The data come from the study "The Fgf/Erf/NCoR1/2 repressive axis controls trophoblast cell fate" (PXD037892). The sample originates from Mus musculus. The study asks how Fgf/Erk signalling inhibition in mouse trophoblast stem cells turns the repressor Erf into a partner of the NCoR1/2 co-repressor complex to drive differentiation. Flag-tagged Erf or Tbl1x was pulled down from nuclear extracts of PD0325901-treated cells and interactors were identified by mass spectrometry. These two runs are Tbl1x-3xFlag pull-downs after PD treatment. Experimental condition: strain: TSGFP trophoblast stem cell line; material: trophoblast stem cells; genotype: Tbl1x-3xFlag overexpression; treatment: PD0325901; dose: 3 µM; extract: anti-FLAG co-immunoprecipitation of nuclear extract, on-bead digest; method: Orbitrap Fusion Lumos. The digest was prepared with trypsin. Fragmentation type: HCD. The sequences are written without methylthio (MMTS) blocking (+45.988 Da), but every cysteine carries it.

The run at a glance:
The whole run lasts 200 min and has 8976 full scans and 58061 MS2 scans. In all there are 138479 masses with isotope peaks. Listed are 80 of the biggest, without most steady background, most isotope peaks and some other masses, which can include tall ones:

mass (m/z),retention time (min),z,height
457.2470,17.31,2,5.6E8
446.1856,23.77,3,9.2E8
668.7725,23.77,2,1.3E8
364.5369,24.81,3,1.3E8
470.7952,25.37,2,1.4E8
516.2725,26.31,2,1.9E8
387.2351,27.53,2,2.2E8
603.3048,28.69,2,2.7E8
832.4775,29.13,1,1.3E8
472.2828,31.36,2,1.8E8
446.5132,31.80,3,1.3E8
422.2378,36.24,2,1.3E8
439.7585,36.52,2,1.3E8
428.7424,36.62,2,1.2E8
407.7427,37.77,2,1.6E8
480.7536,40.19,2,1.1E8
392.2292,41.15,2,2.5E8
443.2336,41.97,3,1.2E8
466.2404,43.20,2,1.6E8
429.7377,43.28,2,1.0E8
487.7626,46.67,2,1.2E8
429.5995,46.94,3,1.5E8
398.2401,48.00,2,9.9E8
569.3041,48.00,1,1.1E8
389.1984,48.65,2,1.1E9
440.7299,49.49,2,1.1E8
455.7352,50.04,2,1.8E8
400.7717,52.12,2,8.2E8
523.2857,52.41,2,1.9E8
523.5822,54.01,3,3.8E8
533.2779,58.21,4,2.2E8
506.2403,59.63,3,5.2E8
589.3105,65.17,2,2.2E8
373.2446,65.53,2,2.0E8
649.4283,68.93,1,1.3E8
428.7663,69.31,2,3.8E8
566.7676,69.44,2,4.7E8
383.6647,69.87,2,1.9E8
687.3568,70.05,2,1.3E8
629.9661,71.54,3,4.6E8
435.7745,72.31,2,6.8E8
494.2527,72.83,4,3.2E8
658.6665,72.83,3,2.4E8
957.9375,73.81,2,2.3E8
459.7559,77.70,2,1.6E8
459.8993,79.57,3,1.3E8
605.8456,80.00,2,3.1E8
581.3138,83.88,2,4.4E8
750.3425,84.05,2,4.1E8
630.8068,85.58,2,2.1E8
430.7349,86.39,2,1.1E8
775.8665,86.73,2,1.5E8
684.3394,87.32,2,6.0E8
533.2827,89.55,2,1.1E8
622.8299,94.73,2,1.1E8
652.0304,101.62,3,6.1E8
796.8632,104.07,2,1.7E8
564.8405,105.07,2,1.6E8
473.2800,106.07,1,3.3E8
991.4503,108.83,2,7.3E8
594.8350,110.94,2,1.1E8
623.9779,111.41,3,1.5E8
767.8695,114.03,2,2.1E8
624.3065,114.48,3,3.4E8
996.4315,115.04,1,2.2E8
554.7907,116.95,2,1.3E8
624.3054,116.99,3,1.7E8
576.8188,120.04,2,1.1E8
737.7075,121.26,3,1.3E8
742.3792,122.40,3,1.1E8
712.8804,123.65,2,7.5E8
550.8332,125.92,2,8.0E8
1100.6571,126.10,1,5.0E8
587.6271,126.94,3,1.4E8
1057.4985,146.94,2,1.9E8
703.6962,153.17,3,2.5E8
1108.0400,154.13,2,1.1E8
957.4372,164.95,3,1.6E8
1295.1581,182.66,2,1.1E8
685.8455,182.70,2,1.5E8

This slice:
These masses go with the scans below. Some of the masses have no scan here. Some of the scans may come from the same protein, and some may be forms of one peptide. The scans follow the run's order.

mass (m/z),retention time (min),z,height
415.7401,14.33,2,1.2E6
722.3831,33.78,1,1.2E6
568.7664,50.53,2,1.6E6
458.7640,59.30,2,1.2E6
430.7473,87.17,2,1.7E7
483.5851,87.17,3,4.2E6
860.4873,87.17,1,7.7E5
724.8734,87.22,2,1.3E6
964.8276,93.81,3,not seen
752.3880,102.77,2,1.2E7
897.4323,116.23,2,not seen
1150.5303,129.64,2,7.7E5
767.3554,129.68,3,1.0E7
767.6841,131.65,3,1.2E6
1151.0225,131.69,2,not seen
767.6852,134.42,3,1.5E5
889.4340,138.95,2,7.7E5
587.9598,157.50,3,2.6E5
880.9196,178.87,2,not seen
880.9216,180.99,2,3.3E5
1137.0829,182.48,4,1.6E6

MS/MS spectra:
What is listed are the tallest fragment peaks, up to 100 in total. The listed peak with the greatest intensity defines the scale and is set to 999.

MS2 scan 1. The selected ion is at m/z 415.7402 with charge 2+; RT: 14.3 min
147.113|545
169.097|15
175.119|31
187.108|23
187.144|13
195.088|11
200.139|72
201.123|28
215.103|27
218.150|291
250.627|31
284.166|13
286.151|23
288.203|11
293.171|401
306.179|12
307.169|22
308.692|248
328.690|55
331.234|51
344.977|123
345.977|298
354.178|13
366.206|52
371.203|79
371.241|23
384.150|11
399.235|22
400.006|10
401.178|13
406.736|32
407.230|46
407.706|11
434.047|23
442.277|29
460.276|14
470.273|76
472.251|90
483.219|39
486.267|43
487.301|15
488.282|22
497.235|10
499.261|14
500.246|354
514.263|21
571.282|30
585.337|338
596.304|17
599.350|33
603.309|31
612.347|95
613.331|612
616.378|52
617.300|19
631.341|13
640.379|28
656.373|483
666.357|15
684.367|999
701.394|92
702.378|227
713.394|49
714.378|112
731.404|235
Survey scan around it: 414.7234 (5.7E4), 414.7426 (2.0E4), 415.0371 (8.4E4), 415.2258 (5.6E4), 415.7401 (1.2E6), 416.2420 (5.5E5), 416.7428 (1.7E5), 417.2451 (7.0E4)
Peptide candidates:
  VDREIAK	0.99
Fragment ions:
  147.113 y1
  218.150 y2
  331.234 y3
  460.276 y4
  616.378 y5
  308.692 y5 2+
  731.404 y6
  366.206 y6 2+
  215.103 b2
  371.203 b3
  500.246 b4
  250.627 b4 2+
  613.331 b5
  307.169 b5 2+
  684.367 b6
  200.139 y2-H2O
  201.123 y2-NH3
  599.350 y5-NH3
  713.394 y6-H2O
  714.378 y6-NH3
  354.178 b3-NH3
  483.219 b4-NH3
  596.304 b5-NH3
  666.357 b6-H2O
  187.108 a2
  472.251 a4
  585.337 a5
  656.373 a6
  406.736 parent-H2O 2+
  407.230 parent-NH3 2+
  286.151 int RE
  399.235 int REI
  401.178 int DRE
  470.273 int REIA
  514.263 int DREI

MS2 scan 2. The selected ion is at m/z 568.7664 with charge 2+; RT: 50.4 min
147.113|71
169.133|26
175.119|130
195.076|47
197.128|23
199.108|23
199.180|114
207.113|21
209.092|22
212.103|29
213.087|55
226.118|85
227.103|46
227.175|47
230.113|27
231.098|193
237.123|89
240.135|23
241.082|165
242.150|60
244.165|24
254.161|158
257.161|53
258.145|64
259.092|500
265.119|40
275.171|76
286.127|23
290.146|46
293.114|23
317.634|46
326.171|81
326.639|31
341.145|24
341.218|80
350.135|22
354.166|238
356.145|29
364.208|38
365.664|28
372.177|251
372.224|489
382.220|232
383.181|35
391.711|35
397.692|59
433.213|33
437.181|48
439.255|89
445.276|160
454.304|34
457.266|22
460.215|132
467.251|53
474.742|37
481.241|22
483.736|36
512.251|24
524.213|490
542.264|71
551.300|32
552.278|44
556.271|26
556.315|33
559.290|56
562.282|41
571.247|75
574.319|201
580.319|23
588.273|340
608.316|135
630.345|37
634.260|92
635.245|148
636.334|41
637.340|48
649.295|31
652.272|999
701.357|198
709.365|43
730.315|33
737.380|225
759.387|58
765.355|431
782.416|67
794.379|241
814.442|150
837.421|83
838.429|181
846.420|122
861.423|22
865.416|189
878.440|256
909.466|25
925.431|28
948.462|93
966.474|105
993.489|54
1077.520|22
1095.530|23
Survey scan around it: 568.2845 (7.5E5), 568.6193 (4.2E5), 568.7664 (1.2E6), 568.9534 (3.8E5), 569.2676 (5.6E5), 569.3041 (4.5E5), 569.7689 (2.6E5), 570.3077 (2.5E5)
Peptide candidates:
  EELIQSM(+15.99)DR	0.99
Fragment ions:
  175.119 y1
  290.146 y2
  437.181 y3
  524.213 y4
  652.272 y5
  326.639 y5 2+
  765.355 y6
  383.181 y6 2+
  878.440 y7
  259.092 b2
  372.177 b3
  460.215 y4-CH4SO
  588.273 y5-CH4SO
  634.260 y5-H2O
  635.245 y5-NH3
  317.634 y5-H2O 2+
  701.357 y6-CH4SO
  814.442 y7-CH4SO
  241.082 b2-H2O
  354.166 b3-H2O
  467.251 b4-H2O
  231.098 a2
  199.180 int LI-CO
  227.175 int LI
  242.150 int IQ
Further peaks fit a co-eluting peptide: RPQPEEGATYEGIQK (3+), giving y1 147.113, b2 254.161, y2 275.171, b3 382.220, y4 445.276, y5 574.319, b5 608.316, y6 737.380, b7 794.379, y7 838.429, b8 865.416, y8 909.466, y10 1095.530

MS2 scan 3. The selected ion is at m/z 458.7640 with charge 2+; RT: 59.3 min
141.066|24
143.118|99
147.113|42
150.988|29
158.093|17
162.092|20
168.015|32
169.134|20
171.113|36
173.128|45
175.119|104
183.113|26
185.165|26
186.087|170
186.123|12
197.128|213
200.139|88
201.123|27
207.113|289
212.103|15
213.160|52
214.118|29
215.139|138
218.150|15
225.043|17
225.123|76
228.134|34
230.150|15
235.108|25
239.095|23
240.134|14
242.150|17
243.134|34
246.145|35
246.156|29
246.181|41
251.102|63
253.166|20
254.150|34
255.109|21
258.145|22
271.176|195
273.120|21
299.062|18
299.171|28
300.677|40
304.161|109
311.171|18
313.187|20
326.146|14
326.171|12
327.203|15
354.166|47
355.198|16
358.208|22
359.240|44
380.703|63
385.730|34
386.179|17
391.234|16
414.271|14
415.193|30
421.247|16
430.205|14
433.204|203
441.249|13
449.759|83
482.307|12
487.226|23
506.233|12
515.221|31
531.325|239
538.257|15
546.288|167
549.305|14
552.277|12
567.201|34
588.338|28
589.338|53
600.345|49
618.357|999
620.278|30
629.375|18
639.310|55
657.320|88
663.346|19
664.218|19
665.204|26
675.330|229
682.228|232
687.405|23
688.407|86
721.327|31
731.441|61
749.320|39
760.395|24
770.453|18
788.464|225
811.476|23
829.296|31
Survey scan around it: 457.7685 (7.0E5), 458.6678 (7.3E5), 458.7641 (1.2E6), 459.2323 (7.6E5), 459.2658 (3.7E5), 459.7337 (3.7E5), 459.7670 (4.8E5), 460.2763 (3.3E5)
Peptide candidates:
  GAGLSATIAR	0.99
Fragment ions:
  175.119 y1
  246.156 y2
  359.240 y3
  531.325 y5
  618.357 y6
  731.441 y7
  788.464 y8
  186.087 b3
  299.171 b4
  600.345 y6-H2O
  300.677 y6-H2O 2+
  770.453 y8-H2O
  385.730 y8-H2O 2+
  421.247 y9-H2O 2+
  158.093 a3
  271.176 a4
  449.759 parent-H2O 2+
  240.134 int GLS-H2O
  242.150 int AGL
  258.145 int GLS

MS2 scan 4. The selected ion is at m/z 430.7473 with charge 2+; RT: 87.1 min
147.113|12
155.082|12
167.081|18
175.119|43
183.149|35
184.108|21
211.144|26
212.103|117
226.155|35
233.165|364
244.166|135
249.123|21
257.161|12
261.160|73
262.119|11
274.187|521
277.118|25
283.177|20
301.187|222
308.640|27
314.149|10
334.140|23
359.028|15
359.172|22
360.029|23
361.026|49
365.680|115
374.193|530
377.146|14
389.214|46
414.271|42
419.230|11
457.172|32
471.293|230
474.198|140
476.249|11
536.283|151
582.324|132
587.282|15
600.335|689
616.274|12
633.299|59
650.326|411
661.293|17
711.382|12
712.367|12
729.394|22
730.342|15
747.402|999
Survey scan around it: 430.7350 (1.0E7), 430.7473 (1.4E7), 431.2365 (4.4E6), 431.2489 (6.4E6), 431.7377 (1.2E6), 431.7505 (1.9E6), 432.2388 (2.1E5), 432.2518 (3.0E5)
Peptide candidates:
  IFEGLGPK	0.99
Fragment ions:
  147.113 y1
  244.166 y2
  301.187 y3
  414.271 y4
  471.293 y5
  600.335 y6
  747.402 y7
  261.160 b2
  226.155 y2-H2O
  283.177 y3-H2O
  582.324 y6-H2O
  729.394 y7-H2O
  233.165 a2
  155.082 int GP
  249.123 int FE-CO
  277.118 int FE
  334.140 int FEG
Further peaks fit a co-eluting peptide: IPNFDVR (2+), giving y1 175.119, b2 211.144, y2 274.187, y3 389.214, y4 536.283, b5 587.282, y5 650.326

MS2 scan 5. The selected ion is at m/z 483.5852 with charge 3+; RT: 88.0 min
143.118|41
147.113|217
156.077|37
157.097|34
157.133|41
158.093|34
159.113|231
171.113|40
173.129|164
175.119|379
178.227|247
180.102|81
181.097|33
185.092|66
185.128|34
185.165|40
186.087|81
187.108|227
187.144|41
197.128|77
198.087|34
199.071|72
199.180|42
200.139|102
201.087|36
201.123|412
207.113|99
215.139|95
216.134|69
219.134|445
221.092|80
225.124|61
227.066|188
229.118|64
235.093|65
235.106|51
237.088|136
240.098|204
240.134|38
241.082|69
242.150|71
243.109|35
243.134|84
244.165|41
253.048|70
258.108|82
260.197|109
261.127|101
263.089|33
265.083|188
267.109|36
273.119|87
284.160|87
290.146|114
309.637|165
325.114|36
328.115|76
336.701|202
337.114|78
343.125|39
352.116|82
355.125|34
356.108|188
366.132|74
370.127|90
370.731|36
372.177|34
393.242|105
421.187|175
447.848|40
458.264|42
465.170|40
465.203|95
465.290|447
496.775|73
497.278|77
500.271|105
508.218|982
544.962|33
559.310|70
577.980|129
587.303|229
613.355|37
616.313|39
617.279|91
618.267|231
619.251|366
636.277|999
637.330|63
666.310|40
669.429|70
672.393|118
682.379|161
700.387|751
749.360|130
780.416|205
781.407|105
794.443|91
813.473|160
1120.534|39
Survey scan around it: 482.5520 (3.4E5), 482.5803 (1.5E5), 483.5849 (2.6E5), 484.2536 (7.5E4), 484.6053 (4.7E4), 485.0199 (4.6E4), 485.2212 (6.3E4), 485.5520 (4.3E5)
Peptide candidates:
  LSKEELIQSMDR	0.99
Fragment ions:
  175.119 y1
  290.146 y2
  421.187 y3
  508.218 y4
  636.277 y5
  749.360 y6
  1120.534 y9
  201.123 b2
  458.264 b4
  587.303 b5
  700.387 b6
  813.473 b7
  158.093 y1-NH3
  273.119 y2-NH3
  618.267 y5-H2O
  619.251 y5-NH3
  309.637 y5-H2O 2+
  682.379 b6-H2O
  173.129 a2
  559.310 a5
  672.393 a6
  215.139 int EL-CO
  216.134 int SK
  225.124 int EL-H2O
  242.150 int IQ
  243.134 int EL
  372.177 int EEL
  500.271 int KEEL

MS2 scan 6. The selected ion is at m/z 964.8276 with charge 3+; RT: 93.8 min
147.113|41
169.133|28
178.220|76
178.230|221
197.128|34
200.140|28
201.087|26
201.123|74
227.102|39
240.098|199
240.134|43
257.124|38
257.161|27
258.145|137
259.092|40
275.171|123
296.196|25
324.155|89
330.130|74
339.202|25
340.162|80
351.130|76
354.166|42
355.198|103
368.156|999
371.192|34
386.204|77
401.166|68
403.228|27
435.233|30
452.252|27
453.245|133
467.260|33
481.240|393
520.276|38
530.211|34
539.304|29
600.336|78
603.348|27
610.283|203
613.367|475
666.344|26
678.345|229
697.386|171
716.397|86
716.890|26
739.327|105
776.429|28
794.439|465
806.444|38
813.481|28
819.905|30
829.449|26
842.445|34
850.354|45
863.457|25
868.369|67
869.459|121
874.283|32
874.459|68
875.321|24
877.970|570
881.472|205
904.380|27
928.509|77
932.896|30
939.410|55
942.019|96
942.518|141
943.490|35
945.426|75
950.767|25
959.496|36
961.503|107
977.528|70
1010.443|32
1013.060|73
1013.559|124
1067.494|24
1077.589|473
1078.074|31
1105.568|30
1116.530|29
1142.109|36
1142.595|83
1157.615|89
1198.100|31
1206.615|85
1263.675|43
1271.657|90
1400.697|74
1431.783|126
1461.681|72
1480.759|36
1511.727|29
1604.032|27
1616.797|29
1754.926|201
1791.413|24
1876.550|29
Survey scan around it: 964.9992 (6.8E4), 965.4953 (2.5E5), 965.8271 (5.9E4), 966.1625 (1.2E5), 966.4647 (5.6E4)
Peptide candidates:
  (-17.03)-QQQLEEEAAKPPEPEKPVSPPPVEQK	0.99
Fragment ions:
  147.113 y1
  275.171 y2
  600.336 y5
  697.386 y6
  794.439 y7
  881.472 y8
  1077.589 y10
  539.304 y10 2+
  603.348 y11 2+
  1431.783 y13
  716.397 y13 2+
  829.449 y15 2+
  1754.926 y16
  877.970 y16 2+
  942.019 y17 2+
  977.528 y18 2+
  1013.060 y19 2+
  1142.109 y21 2+
  1206.615 y22 2+
  842.445 y23 3+
  240.098 b2
  368.156 b3
  481.240 b4
  610.283 b5
  739.327 b6
  868.369 b7
  939.410 b8
  1010.443 b9
  1461.681 b13
  257.161 y2-H2O
  258.145 y2-NH3
  386.204 y3-H2O
  776.429 y7-H2O
  863.457 y8-H2O
  869.459 y16-NH3 2+
  1198.100 y22-NH3 2+
  351.130 b3-NH3
  850.354 b7-H2O
  340.162 a3
  453.245 a4
  169.133 int PV-CO
  197.128 int PV
  200.140 int AK
  201.087 int EA
  227.102 int PE
  257.124 int QQ
  259.092 int EE
  324.155 int PPE
  330.130 int EEA
  355.198 int PEK
  371.192 int QLE
  401.166 int EEAA
  452.252 int KPPE
  520.276 int PPPVE
  678.345 int PPEPEK
  942.518 y17 2+ iso1
  1013.559 y19 2+ iso1

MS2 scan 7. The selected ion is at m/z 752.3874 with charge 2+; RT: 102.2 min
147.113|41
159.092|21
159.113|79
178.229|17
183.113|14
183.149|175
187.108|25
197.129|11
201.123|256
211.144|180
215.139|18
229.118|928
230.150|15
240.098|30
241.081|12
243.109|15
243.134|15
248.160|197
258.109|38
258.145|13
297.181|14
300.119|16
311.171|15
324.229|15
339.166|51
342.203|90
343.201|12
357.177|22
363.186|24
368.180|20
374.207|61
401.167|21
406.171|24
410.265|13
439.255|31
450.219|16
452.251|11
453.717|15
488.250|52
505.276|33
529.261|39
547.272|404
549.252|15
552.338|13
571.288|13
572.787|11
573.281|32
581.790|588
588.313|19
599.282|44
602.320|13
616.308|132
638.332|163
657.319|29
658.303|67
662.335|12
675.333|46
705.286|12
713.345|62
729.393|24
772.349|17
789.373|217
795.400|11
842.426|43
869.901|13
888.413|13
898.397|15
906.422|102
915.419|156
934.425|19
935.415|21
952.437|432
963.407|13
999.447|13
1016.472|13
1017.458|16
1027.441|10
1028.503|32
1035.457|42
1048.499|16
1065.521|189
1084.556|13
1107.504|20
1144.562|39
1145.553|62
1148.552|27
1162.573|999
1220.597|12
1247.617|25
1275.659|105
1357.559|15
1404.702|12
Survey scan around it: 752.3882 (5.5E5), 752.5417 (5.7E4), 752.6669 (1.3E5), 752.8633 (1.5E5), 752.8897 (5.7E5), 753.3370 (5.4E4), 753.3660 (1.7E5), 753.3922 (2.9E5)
Peptide candidates:
  VELPLYNQPSDTK	0.99
Fragment ions:
  147.113 y1
  248.160 y2
  363.186 y3
  450.219 y4
  547.272 y5
  675.333 y6
  789.373 y7
  952.437 y8
  1065.521 y9
  1162.573 y10
  581.790 y10 2+
  1275.659 y11
  638.332 y11 2+
  1404.702 y12
  229.118 b2
  342.203 b3
  439.255 b4
  552.338 b5
  230.150 y2-H2O
  529.261 y5-H2O
  657.319 y6-H2O
  658.303 y6-NH3
  772.349 y7-NH3
  934.425 y8-H2O
  935.415 y8-NH3
  1048.499 y9-NH3
  1144.562 y10-H2O
  1145.553 y10-NH3
  572.787 y10-H2O 2+
  573.281 y10-NH3 2+
  201.123 a2
  183.149 int LP-CO
  211.144 int LP
  215.139 int EL-CO
  243.109 int NQ
  243.134 int EL
  300.119 int PSD
  324.229 int LPL
  374.207 int PLY
  401.167 int PSDT
  406.171 int YNQ
  488.250 int PLYN
  616.308 int PLYNQ

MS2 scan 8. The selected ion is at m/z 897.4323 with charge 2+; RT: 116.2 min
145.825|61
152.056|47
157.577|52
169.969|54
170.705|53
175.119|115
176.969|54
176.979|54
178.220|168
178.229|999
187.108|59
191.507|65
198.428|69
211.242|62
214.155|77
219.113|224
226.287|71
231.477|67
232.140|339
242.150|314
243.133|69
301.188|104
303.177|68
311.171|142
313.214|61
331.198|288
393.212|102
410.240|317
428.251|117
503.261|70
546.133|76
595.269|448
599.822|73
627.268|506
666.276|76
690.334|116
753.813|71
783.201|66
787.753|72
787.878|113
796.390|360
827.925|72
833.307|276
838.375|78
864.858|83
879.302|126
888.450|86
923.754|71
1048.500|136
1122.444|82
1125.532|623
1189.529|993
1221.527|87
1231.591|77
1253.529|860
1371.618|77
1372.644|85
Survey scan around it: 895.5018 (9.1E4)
Peptide candidates:
  QLSVIPPM(+15.99)M(+15.99)FDAEQR	0.90
Fragment ions:
  175.119 y1
  303.177 y2
  503.261 y4
  1253.529 y10
  627.268 y10 2+
  242.150 b2
  428.251 b4
  1189.529 y10-CH4SO
  595.269 y10-CH4SO 2+
  311.171 b3-H2O
  410.240 b4-H2O
  214.155 a2
  301.188 a3

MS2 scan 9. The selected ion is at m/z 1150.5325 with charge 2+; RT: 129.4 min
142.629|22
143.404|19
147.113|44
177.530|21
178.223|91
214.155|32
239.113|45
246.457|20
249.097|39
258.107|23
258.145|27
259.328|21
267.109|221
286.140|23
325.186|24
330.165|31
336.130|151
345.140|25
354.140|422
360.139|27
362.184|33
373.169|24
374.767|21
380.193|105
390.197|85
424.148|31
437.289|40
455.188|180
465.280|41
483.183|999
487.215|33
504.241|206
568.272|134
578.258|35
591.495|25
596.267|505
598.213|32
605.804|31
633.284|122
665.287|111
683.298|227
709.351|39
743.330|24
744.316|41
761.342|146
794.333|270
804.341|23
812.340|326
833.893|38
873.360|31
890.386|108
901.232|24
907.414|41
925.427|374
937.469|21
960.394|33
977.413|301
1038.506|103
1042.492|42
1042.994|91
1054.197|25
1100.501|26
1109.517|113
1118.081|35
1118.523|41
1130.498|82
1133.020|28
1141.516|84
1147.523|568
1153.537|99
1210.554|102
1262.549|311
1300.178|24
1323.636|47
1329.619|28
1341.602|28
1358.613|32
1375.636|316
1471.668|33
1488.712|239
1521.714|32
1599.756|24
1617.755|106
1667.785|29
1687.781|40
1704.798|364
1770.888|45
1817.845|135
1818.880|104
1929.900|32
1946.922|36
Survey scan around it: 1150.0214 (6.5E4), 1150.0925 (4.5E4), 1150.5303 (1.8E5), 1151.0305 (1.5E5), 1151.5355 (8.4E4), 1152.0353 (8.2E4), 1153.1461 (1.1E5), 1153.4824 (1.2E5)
Peptide candidates:
  SEHEISEIIDGLSEQENNEK	0.99
Fragment ions:
  147.113 y1
  390.197 y3
  504.241 y4
  633.284 y5
  761.342 y6
  890.386 y7
  977.413 y8
  1147.523 y10
  1262.549 y11
  1375.636 y12
  1488.712 y13
  1617.755 y14
  1704.798 y15
  1946.922 y17
  1042.492 y18 2+
  354.140 b3
  483.183 b4
  596.267 b5
  683.298 b6
  812.340 b7
  925.427 b8
  1038.506 b9
  1153.537 b10
  1210.554 b11
  1323.636 b12
  1667.785 b15
  258.145 y2-H2O
  373.169 y3-NH3
  487.215 y4-NH3
  743.330 y6-H2O
  744.316 y6-NH3
  873.360 y7-NH3
  960.394 y8-NH3
  1130.498 y10-NH3
  1358.613 y12-NH3
  1599.756 y14-H2O
  1687.781 y15-NH3
  1929.900 y17-NH3
  336.130 b3-H2O
  578.258 b5-H2O
  665.287 b6-H2O
  794.333 b7-H2O
  907.414 b8-H2O
  568.272 b10-H2O 2+
  1521.714 b14-H2O
  455.188 a4
  1141.516 parent-H2O 2+
  239.113 int EH-CO
  249.097 int EH-H2O
  258.107 int EQ
  267.109 int EH
  286.140 int IDG
  330.165 int EIS
  345.140 int SEQ
  362.184 int HEI-H2O
  380.193 int HEI
  1042.994 y18 2+ iso1

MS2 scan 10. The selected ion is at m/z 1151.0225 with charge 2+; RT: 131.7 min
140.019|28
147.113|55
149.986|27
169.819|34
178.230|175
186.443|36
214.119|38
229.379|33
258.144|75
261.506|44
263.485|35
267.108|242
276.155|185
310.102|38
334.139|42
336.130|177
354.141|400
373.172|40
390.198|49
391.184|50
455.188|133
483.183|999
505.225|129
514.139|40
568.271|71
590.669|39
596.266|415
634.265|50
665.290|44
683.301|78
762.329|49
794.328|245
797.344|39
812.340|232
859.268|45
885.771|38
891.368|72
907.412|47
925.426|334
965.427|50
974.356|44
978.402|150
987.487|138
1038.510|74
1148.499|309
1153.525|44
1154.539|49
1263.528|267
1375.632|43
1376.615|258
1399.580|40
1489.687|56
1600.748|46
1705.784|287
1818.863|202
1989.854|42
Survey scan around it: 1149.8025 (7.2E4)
Compared with scan 9, this peptide measures about 0.98 Da heavier. Shared peaks include scan 9's b5, b6, b7, b8, b9, b10, y1 and y3. Moved by the same mass: that scan's y4 to 505.225, y5 to 634.265, y6 to 762.329, y7 to 891.368, y8 to 978.402.
Peptide candidates:
  SEHEISEIIDGLSEQEN(+0.98)NEK	0.50
  SEHEISEIIDGLSEQENN(+0.98)EK	0.45
These differ only in where the modification sits.
Fragment ions (best match):
  147.113 y1
  276.155 y2
  390.198 y3
  505.225 y4
  634.265 y5
  762.329 y6
  891.368 y7
  978.402 y8
  1148.499 y10
  1263.528 y11
  1376.615 y12
  1489.687 y13
  1705.784 y15
  1818.863 y16
  354.141 b3
  483.183 b4
  596.266 b5
  683.301 b6
  812.340 b7
  925.426 b8
  1038.510 b9
  1153.525 b10
  258.144 y2-H2O
  373.172 y3-NH3
  1600.748 y14-H2O
  336.130 b3-H2O
  665.290 b6-H2O
  794.328 b7-H2O
  907.412 b8-H2O
  568.271 b10-H2O 2+
  455.188 a4
  267.108 int EH

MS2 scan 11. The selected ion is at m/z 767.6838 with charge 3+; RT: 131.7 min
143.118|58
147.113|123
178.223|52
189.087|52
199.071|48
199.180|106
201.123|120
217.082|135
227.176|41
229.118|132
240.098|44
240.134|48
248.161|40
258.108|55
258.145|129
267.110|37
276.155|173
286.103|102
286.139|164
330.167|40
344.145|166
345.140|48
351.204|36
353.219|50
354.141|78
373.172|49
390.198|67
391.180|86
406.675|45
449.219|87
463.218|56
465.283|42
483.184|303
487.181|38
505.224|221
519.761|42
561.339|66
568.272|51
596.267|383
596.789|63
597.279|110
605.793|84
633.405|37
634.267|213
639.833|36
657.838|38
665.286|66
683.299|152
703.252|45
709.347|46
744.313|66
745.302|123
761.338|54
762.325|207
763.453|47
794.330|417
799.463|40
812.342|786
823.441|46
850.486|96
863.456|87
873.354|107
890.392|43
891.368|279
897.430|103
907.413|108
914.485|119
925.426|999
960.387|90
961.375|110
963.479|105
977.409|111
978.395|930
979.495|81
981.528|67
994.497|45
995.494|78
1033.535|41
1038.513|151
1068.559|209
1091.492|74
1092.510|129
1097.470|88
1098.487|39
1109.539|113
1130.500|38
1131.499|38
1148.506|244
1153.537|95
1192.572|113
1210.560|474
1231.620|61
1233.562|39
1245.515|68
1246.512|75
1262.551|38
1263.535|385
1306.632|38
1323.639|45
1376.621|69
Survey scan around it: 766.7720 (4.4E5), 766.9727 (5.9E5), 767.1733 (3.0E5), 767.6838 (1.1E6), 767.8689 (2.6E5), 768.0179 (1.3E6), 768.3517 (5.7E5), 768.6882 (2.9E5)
Relative to scan 9, the neutral mass is about 0.98 Da heavier. Shared peaks include that scan's b7, b8, b9, b10, b11, b12, y1 and y3. Shifted by that mass: that scan's y4 to 505.224, y5 to 634.267, y6 to 762.325, y7 to 891.368, y8 to 978.395.
Peptide candidates:
  SEHEISEIIDGLSEQEN(+0.98)NEK	0.70
  SEHEISEIIDGLSEQENN(+0.98)EK	0.25
These differ only in where the modification sits.
Fragment ions (best match):
  147.113 y1
  276.155 y2
  390.198 y3
  505.224 y4
  634.267 y5
  762.325 y6
  891.368 y7
  978.395 y8
  1091.492 y9
  1148.506 y10
  1263.535 y11
  1376.621 y12
  217.082 b2
  354.141 b3
  483.184 b4
  596.267 b5
  683.299 b6
  812.342 b7
  406.675 b7 2+
  925.426 b8
  463.218 b8 2+
  1038.513 b9
  519.761 b9 2+
  1153.537 b10
  1210.560 b11
  1323.639 b12
  258.145 y2-H2O
  373.172 y3-NH3
  744.313 y6-H2O
  745.302 y6-NH3
  873.354 y7-H2O
  960.387 y8-H2O
  961.375 y8-NH3
  1130.500 y10-H2O
  1245.515 y11-H2O
  1246.512 y11-NH3
  199.071 b2-H2O
  665.286 b6-H2O
  794.330 b7-H2O
  907.413 b8-H2O
  568.272 b10-H2O 2+
  890.392 b16-NH3 2+
  189.087 a2
  897.430 a8
  199.180 int II-CO
  201.123 int IS
  227.176 int II
  229.118 int ID
  240.098 int EQ-H2O
  258.108 int EQ
  267.110 int EH
  286.139 int IDG
  330.167 int EIS
  345.140 int SEQ
  487.181 int QEN(+0.98)N
  1131.499 y10-H2O iso1

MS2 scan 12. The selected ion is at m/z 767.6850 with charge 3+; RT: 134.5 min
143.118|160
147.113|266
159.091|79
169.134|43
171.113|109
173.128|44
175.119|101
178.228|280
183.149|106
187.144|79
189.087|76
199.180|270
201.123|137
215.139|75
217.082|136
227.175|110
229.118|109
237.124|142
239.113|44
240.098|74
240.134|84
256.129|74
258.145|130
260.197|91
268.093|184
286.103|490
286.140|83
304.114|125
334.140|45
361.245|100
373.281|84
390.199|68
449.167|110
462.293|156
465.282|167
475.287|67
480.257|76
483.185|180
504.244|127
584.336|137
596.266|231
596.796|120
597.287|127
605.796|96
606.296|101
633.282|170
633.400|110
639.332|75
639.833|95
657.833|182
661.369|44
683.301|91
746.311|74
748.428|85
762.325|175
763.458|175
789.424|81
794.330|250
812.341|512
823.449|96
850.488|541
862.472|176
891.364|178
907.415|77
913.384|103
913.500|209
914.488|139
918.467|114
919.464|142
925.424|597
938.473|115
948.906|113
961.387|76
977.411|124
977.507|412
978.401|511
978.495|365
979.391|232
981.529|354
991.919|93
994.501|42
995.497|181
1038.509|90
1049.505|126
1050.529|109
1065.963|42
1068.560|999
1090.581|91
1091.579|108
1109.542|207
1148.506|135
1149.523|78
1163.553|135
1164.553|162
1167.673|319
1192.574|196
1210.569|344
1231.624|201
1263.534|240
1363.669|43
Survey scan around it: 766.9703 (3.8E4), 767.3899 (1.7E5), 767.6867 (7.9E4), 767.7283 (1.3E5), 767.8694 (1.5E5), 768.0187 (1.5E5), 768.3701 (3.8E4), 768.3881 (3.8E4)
Compared with scan 9, this peptide measures about 0.98 Da heavier. Shared peaks include scan 9's b7, b8, b9, b11, y1, y3, y4 and y5. Moved by the same mass: scan 9's y6 to 762.325, y7 to 891.364, y8 to 978.401, y10 to 1148.506, y11 to 1263.534.
Peptide candidates:
  SEHEISEIIDGLSEQ(+0.98)ENNEK	0.98
Fragment ions:
  147.113 y1
  390.199 y3
  504.244 y4
  633.282 y5
  762.325 y6
  891.364 y7
  978.401 y8
  1148.506 y10
  1263.534 y11
  217.082 b2
  483.185 b4
  596.266 b5
  683.301 b6
  812.341 b7
  925.424 b8
  1038.509 b9
  1210.569 b11
  258.145 y2-H2O
  961.387 y8-NH3
  794.330 b7-H2O
  907.415 b8-H2O
  189.087 a2
  286.140 int IDG

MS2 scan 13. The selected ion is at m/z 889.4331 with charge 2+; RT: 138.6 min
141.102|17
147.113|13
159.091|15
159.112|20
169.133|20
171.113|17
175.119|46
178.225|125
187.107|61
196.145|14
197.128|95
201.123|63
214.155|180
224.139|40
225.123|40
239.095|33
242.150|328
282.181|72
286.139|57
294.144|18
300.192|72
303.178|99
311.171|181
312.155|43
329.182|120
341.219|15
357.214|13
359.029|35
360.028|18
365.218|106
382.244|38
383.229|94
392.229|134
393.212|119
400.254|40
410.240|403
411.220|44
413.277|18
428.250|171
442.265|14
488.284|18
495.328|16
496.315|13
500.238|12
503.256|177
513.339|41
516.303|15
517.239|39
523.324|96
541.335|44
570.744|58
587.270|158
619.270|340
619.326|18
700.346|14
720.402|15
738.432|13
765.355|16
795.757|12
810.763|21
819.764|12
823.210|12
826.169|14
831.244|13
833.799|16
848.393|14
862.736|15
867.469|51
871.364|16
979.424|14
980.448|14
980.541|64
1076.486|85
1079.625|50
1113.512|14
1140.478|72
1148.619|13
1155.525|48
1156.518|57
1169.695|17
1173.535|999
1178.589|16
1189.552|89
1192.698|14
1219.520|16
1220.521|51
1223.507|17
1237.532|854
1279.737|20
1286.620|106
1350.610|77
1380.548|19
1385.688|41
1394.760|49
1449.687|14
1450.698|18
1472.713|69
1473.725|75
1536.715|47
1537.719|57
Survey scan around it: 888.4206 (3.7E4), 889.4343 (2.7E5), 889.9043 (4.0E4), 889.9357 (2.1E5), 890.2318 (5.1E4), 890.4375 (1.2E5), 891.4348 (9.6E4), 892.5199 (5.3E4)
Relative to scan 8, the neutral mass is about 16.00 Da lighter. Shared peaks include scan 8's b2, b4, y1, y2 and y4. Moved by the same mass, divided by the ion's charge: that scan's y10 to 1237.532, y10 2+ to 619.270.
Peptide candidates:
  QLSVIPPM(+15.99)MFDAEQR	0.50
  QLSVIPPMM(+15.99)FDAEQR	0.45
These differ only in where the modification sits.
Fragment ions (best match):
  175.119 y1
  303.178 y2
  503.256 y4
  765.355 y6
  1140.478 y9
  570.744 y9 2+
  1237.532 y10
  619.270 y10 2+
  1350.610 y11
  1449.687 y12
  1536.715 y13
  242.150 b2
  329.182 b3
  428.250 b4
  541.335 b5
  979.424 y8-CH4SO
  1076.486 y9-CH4SO
  1173.535 y10-CH4SO
  1219.520 y10-H2O
  1286.620 y11-CH4SO
  1385.688 y12-CH4SO
  1472.713 y13-CH4SO
  224.139 b2-H2O
  225.123 b2-NH3
  311.171 b3-H2O
  312.155 b3-NH3
  410.240 b4-H2O
  411.220 b4-NH3
  523.324 b5-H2O
  214.155 a2
  400.254 a4
  513.339 a5
  159.112 int SV-CO
  187.107 int SV
  201.123 int LS
  282.181 int LSV-H2O
  300.192 int LSV
  413.277 int LSVI
  1450.698 y12 iso1
  1473.725 y13-CH4SO iso1
  1537.719 y13 iso1
Further peaks fit a co-eluting peptide: GLDVDSLVIEHIQVNK (2+), giving y1 147.113, b2 171.113, b3 286.139, y4 488.284, b5 500.238, b6 587.270, b7 700.346, y7 867.469, y9 1079.625, y10 1192.698, y11 1279.737, y12 1394.760

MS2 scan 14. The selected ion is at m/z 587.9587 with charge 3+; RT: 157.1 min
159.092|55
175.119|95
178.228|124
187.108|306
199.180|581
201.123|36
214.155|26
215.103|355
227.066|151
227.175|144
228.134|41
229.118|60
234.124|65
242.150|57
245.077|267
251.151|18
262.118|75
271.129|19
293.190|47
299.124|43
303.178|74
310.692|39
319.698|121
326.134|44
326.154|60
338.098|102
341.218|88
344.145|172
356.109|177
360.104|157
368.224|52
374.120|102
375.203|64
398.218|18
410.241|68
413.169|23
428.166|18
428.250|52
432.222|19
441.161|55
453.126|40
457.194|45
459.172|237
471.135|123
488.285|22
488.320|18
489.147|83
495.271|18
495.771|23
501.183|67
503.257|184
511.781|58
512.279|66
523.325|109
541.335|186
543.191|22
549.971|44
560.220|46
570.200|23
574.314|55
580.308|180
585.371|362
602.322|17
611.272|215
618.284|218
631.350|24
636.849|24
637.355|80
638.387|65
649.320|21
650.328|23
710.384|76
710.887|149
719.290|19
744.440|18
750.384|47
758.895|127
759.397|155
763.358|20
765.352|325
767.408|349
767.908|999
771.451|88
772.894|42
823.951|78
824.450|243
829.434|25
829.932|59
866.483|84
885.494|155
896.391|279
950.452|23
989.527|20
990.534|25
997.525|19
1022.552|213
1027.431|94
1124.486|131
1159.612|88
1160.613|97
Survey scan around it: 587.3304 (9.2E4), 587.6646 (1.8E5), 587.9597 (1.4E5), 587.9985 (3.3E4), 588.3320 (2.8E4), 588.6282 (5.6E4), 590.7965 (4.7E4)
Relative to scan 8, this peptide measures about 32.00 Da lighter. Shared peaks include that scan's b2, b4, y1, y2 and y4. Moved by the same mass, divided by the ion's charge: scan 8's y10 2+ to 611.272.
Peptide candidates:
  QLSVIPPMMFDAEQR	0.98
Fragment ions:
  175.119 y1
  303.178 y2
  432.222 y3
  503.257 y4
  618.284 y5
  765.352 y6
  896.391 y7
  1027.431 y8
  1124.486 y9
  611.272 y10 2+
  242.150 b2
  428.250 b4
  541.335 b5
  638.387 b6
  866.483 b8
  997.525 b9
  410.241 b4-H2O
  523.325 b5-H2O
  214.155 a2
  326.154 int PPM
  457.194 int PPMM
  719.290 int PPMMFD

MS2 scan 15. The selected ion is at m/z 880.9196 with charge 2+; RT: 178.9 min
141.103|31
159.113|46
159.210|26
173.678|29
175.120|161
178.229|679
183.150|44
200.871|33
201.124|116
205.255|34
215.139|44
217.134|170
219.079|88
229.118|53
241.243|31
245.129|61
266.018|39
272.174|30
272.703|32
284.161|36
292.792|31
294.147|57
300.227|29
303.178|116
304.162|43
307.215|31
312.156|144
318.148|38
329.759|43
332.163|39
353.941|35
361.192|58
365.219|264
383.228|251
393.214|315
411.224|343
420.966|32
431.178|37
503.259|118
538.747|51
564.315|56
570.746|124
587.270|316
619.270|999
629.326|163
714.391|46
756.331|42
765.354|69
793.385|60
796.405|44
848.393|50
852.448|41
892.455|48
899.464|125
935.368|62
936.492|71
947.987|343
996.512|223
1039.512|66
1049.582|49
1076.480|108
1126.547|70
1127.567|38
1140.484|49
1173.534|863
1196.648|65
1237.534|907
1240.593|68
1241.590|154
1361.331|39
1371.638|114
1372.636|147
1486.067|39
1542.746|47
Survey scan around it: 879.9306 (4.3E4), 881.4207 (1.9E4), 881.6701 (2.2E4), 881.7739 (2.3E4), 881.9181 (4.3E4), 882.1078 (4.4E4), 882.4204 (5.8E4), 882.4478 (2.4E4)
Compared with scan 8, the neutral mass is about 33.03 Da lighter. The peaks in common include that scan's y1, y2 and y4.
Peptide candidates:
  (-17.03)-QLSVIPPM(+15.99)MFDAEQR	0.55
  (-17.03)-QLSVIPPMM(+15.99)FDAEQR	0.40
These differ only in where the modification sits.
Fragment ions (best match):
  175.120 y1
  303.178 y2
  503.259 y4
  765.354 y6
  1140.484 y9
  570.746 y9 2+
  1237.534 y10
  619.270 y10 2+
  312.156 b3
  411.224 b4
  1076.480 y9-CH4SO
  538.747 y9-CH4SO 2+
  1173.534 y10-CH4SO
  587.270 y10-CH4SO 2+
  294.147 b3-H2O
  393.214 b4-H2O
  284.161 a3
  383.228 a4

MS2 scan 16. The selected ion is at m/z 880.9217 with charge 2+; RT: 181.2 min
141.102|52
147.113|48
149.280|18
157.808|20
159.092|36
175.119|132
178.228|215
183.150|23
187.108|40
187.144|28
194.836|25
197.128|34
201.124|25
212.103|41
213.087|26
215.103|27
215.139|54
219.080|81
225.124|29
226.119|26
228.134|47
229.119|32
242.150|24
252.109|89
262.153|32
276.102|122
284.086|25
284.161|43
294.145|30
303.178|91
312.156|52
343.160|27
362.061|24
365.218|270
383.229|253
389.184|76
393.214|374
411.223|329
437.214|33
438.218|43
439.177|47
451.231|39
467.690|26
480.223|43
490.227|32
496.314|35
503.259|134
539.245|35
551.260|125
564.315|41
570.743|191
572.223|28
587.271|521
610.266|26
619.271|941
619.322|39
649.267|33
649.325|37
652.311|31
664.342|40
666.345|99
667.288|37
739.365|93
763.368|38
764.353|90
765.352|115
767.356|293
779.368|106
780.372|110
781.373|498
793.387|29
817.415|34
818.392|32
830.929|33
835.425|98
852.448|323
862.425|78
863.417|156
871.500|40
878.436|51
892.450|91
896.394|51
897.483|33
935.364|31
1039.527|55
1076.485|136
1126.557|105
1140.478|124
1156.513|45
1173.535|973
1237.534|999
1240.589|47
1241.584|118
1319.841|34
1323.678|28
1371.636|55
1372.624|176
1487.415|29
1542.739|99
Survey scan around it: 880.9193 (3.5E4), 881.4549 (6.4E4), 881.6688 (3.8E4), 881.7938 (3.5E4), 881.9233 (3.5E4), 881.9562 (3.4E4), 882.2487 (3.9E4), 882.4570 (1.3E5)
Against scan 8, the neutral mass is about 33.02 Da lighter. Shared peaks include scan 8's y1, y2 and y4.
Peptide candidates:
  (-17.03)-QLSVIPPM(+15.99)MFDAEQR	0.95
Fragment ions:
  175.119 y1
  303.178 y2
  503.259 y4
  765.352 y6
  896.394 y7
  1140.478 y9
  570.743 y9 2+
  1237.534 y10
  619.271 y10 2+
  225.124 b2
  312.156 b3
  411.223 b4
  1076.485 y9-CH4SO
  1173.535 y10-CH4SO
  587.271 y10-CH4SO 2+
  610.266 y10-H2O 2+
  294.145 b3-H2O
  393.214 b4-H2O
  197.128 a2
  284.161 a3
  383.229 a4

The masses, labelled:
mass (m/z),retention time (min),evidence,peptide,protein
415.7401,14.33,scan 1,VDREIAK,Ncor1
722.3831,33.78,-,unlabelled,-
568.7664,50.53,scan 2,EELIQSM(+15.99)DR,Ncor1
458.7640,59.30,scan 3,GAGLSATIAR,Ncor1
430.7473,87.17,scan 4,IFEGLGPK,Ncor1
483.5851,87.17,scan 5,LSKEELIQSMDR,Ncor1
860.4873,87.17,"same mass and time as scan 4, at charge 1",IFEGLGPK,Ncor1
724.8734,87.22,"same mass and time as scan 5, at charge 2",LSKEELIQSMDR,Ncor1
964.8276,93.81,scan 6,(-17.03)-QQQLEEEAAKPPEPEKPVSPPPVEQK,Ncor1
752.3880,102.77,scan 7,VELPLYNQPSDTK,Ncor1
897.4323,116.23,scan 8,QLSVIPPM(+15.99)M(+15.99)FDAEQR,Ncor1
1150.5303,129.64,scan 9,SEHEISEIIDGLSEQENNEK,Ncor1
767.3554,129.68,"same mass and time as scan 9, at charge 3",SEHEISEIIDGLSEQENNEK,Ncor1
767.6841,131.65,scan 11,SEHEISEIIDGLSEQEN(+0.98)NEK (site uncertain),Ncor1
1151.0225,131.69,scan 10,SEHEISEIIDGLSEQEN(+0.98)NEK (site uncertain),Ncor1
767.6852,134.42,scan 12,SEHEISEIIDGLSEQ(+0.98)ENNEK,Ncor1
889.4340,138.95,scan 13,QLSVIPPM(+15.99)MFDAEQR (site uncertain),Ncor1
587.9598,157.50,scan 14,QLSVIPPMMFDAEQR,Ncor1
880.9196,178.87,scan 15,(-17.03)-QLSVIPPM(+15.99)MFDAEQR (site uncertain),Ncor1
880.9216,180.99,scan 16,(-17.03)-QLSVIPPM(+15.99)MFDAEQR,Ncor1
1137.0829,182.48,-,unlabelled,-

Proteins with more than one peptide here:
- Scans 1, 2, 3, 4, 5, 6, 7, 8, 9, 10, 11, 12, 13, 14, 15 and 16: 9 peptides of Nuclear receptor corepressor 1 (Ncor1, Q60974). These scans cover residues 176-194, 206-231, 253-273, 366-395 and 399-413 of its 2453 residues.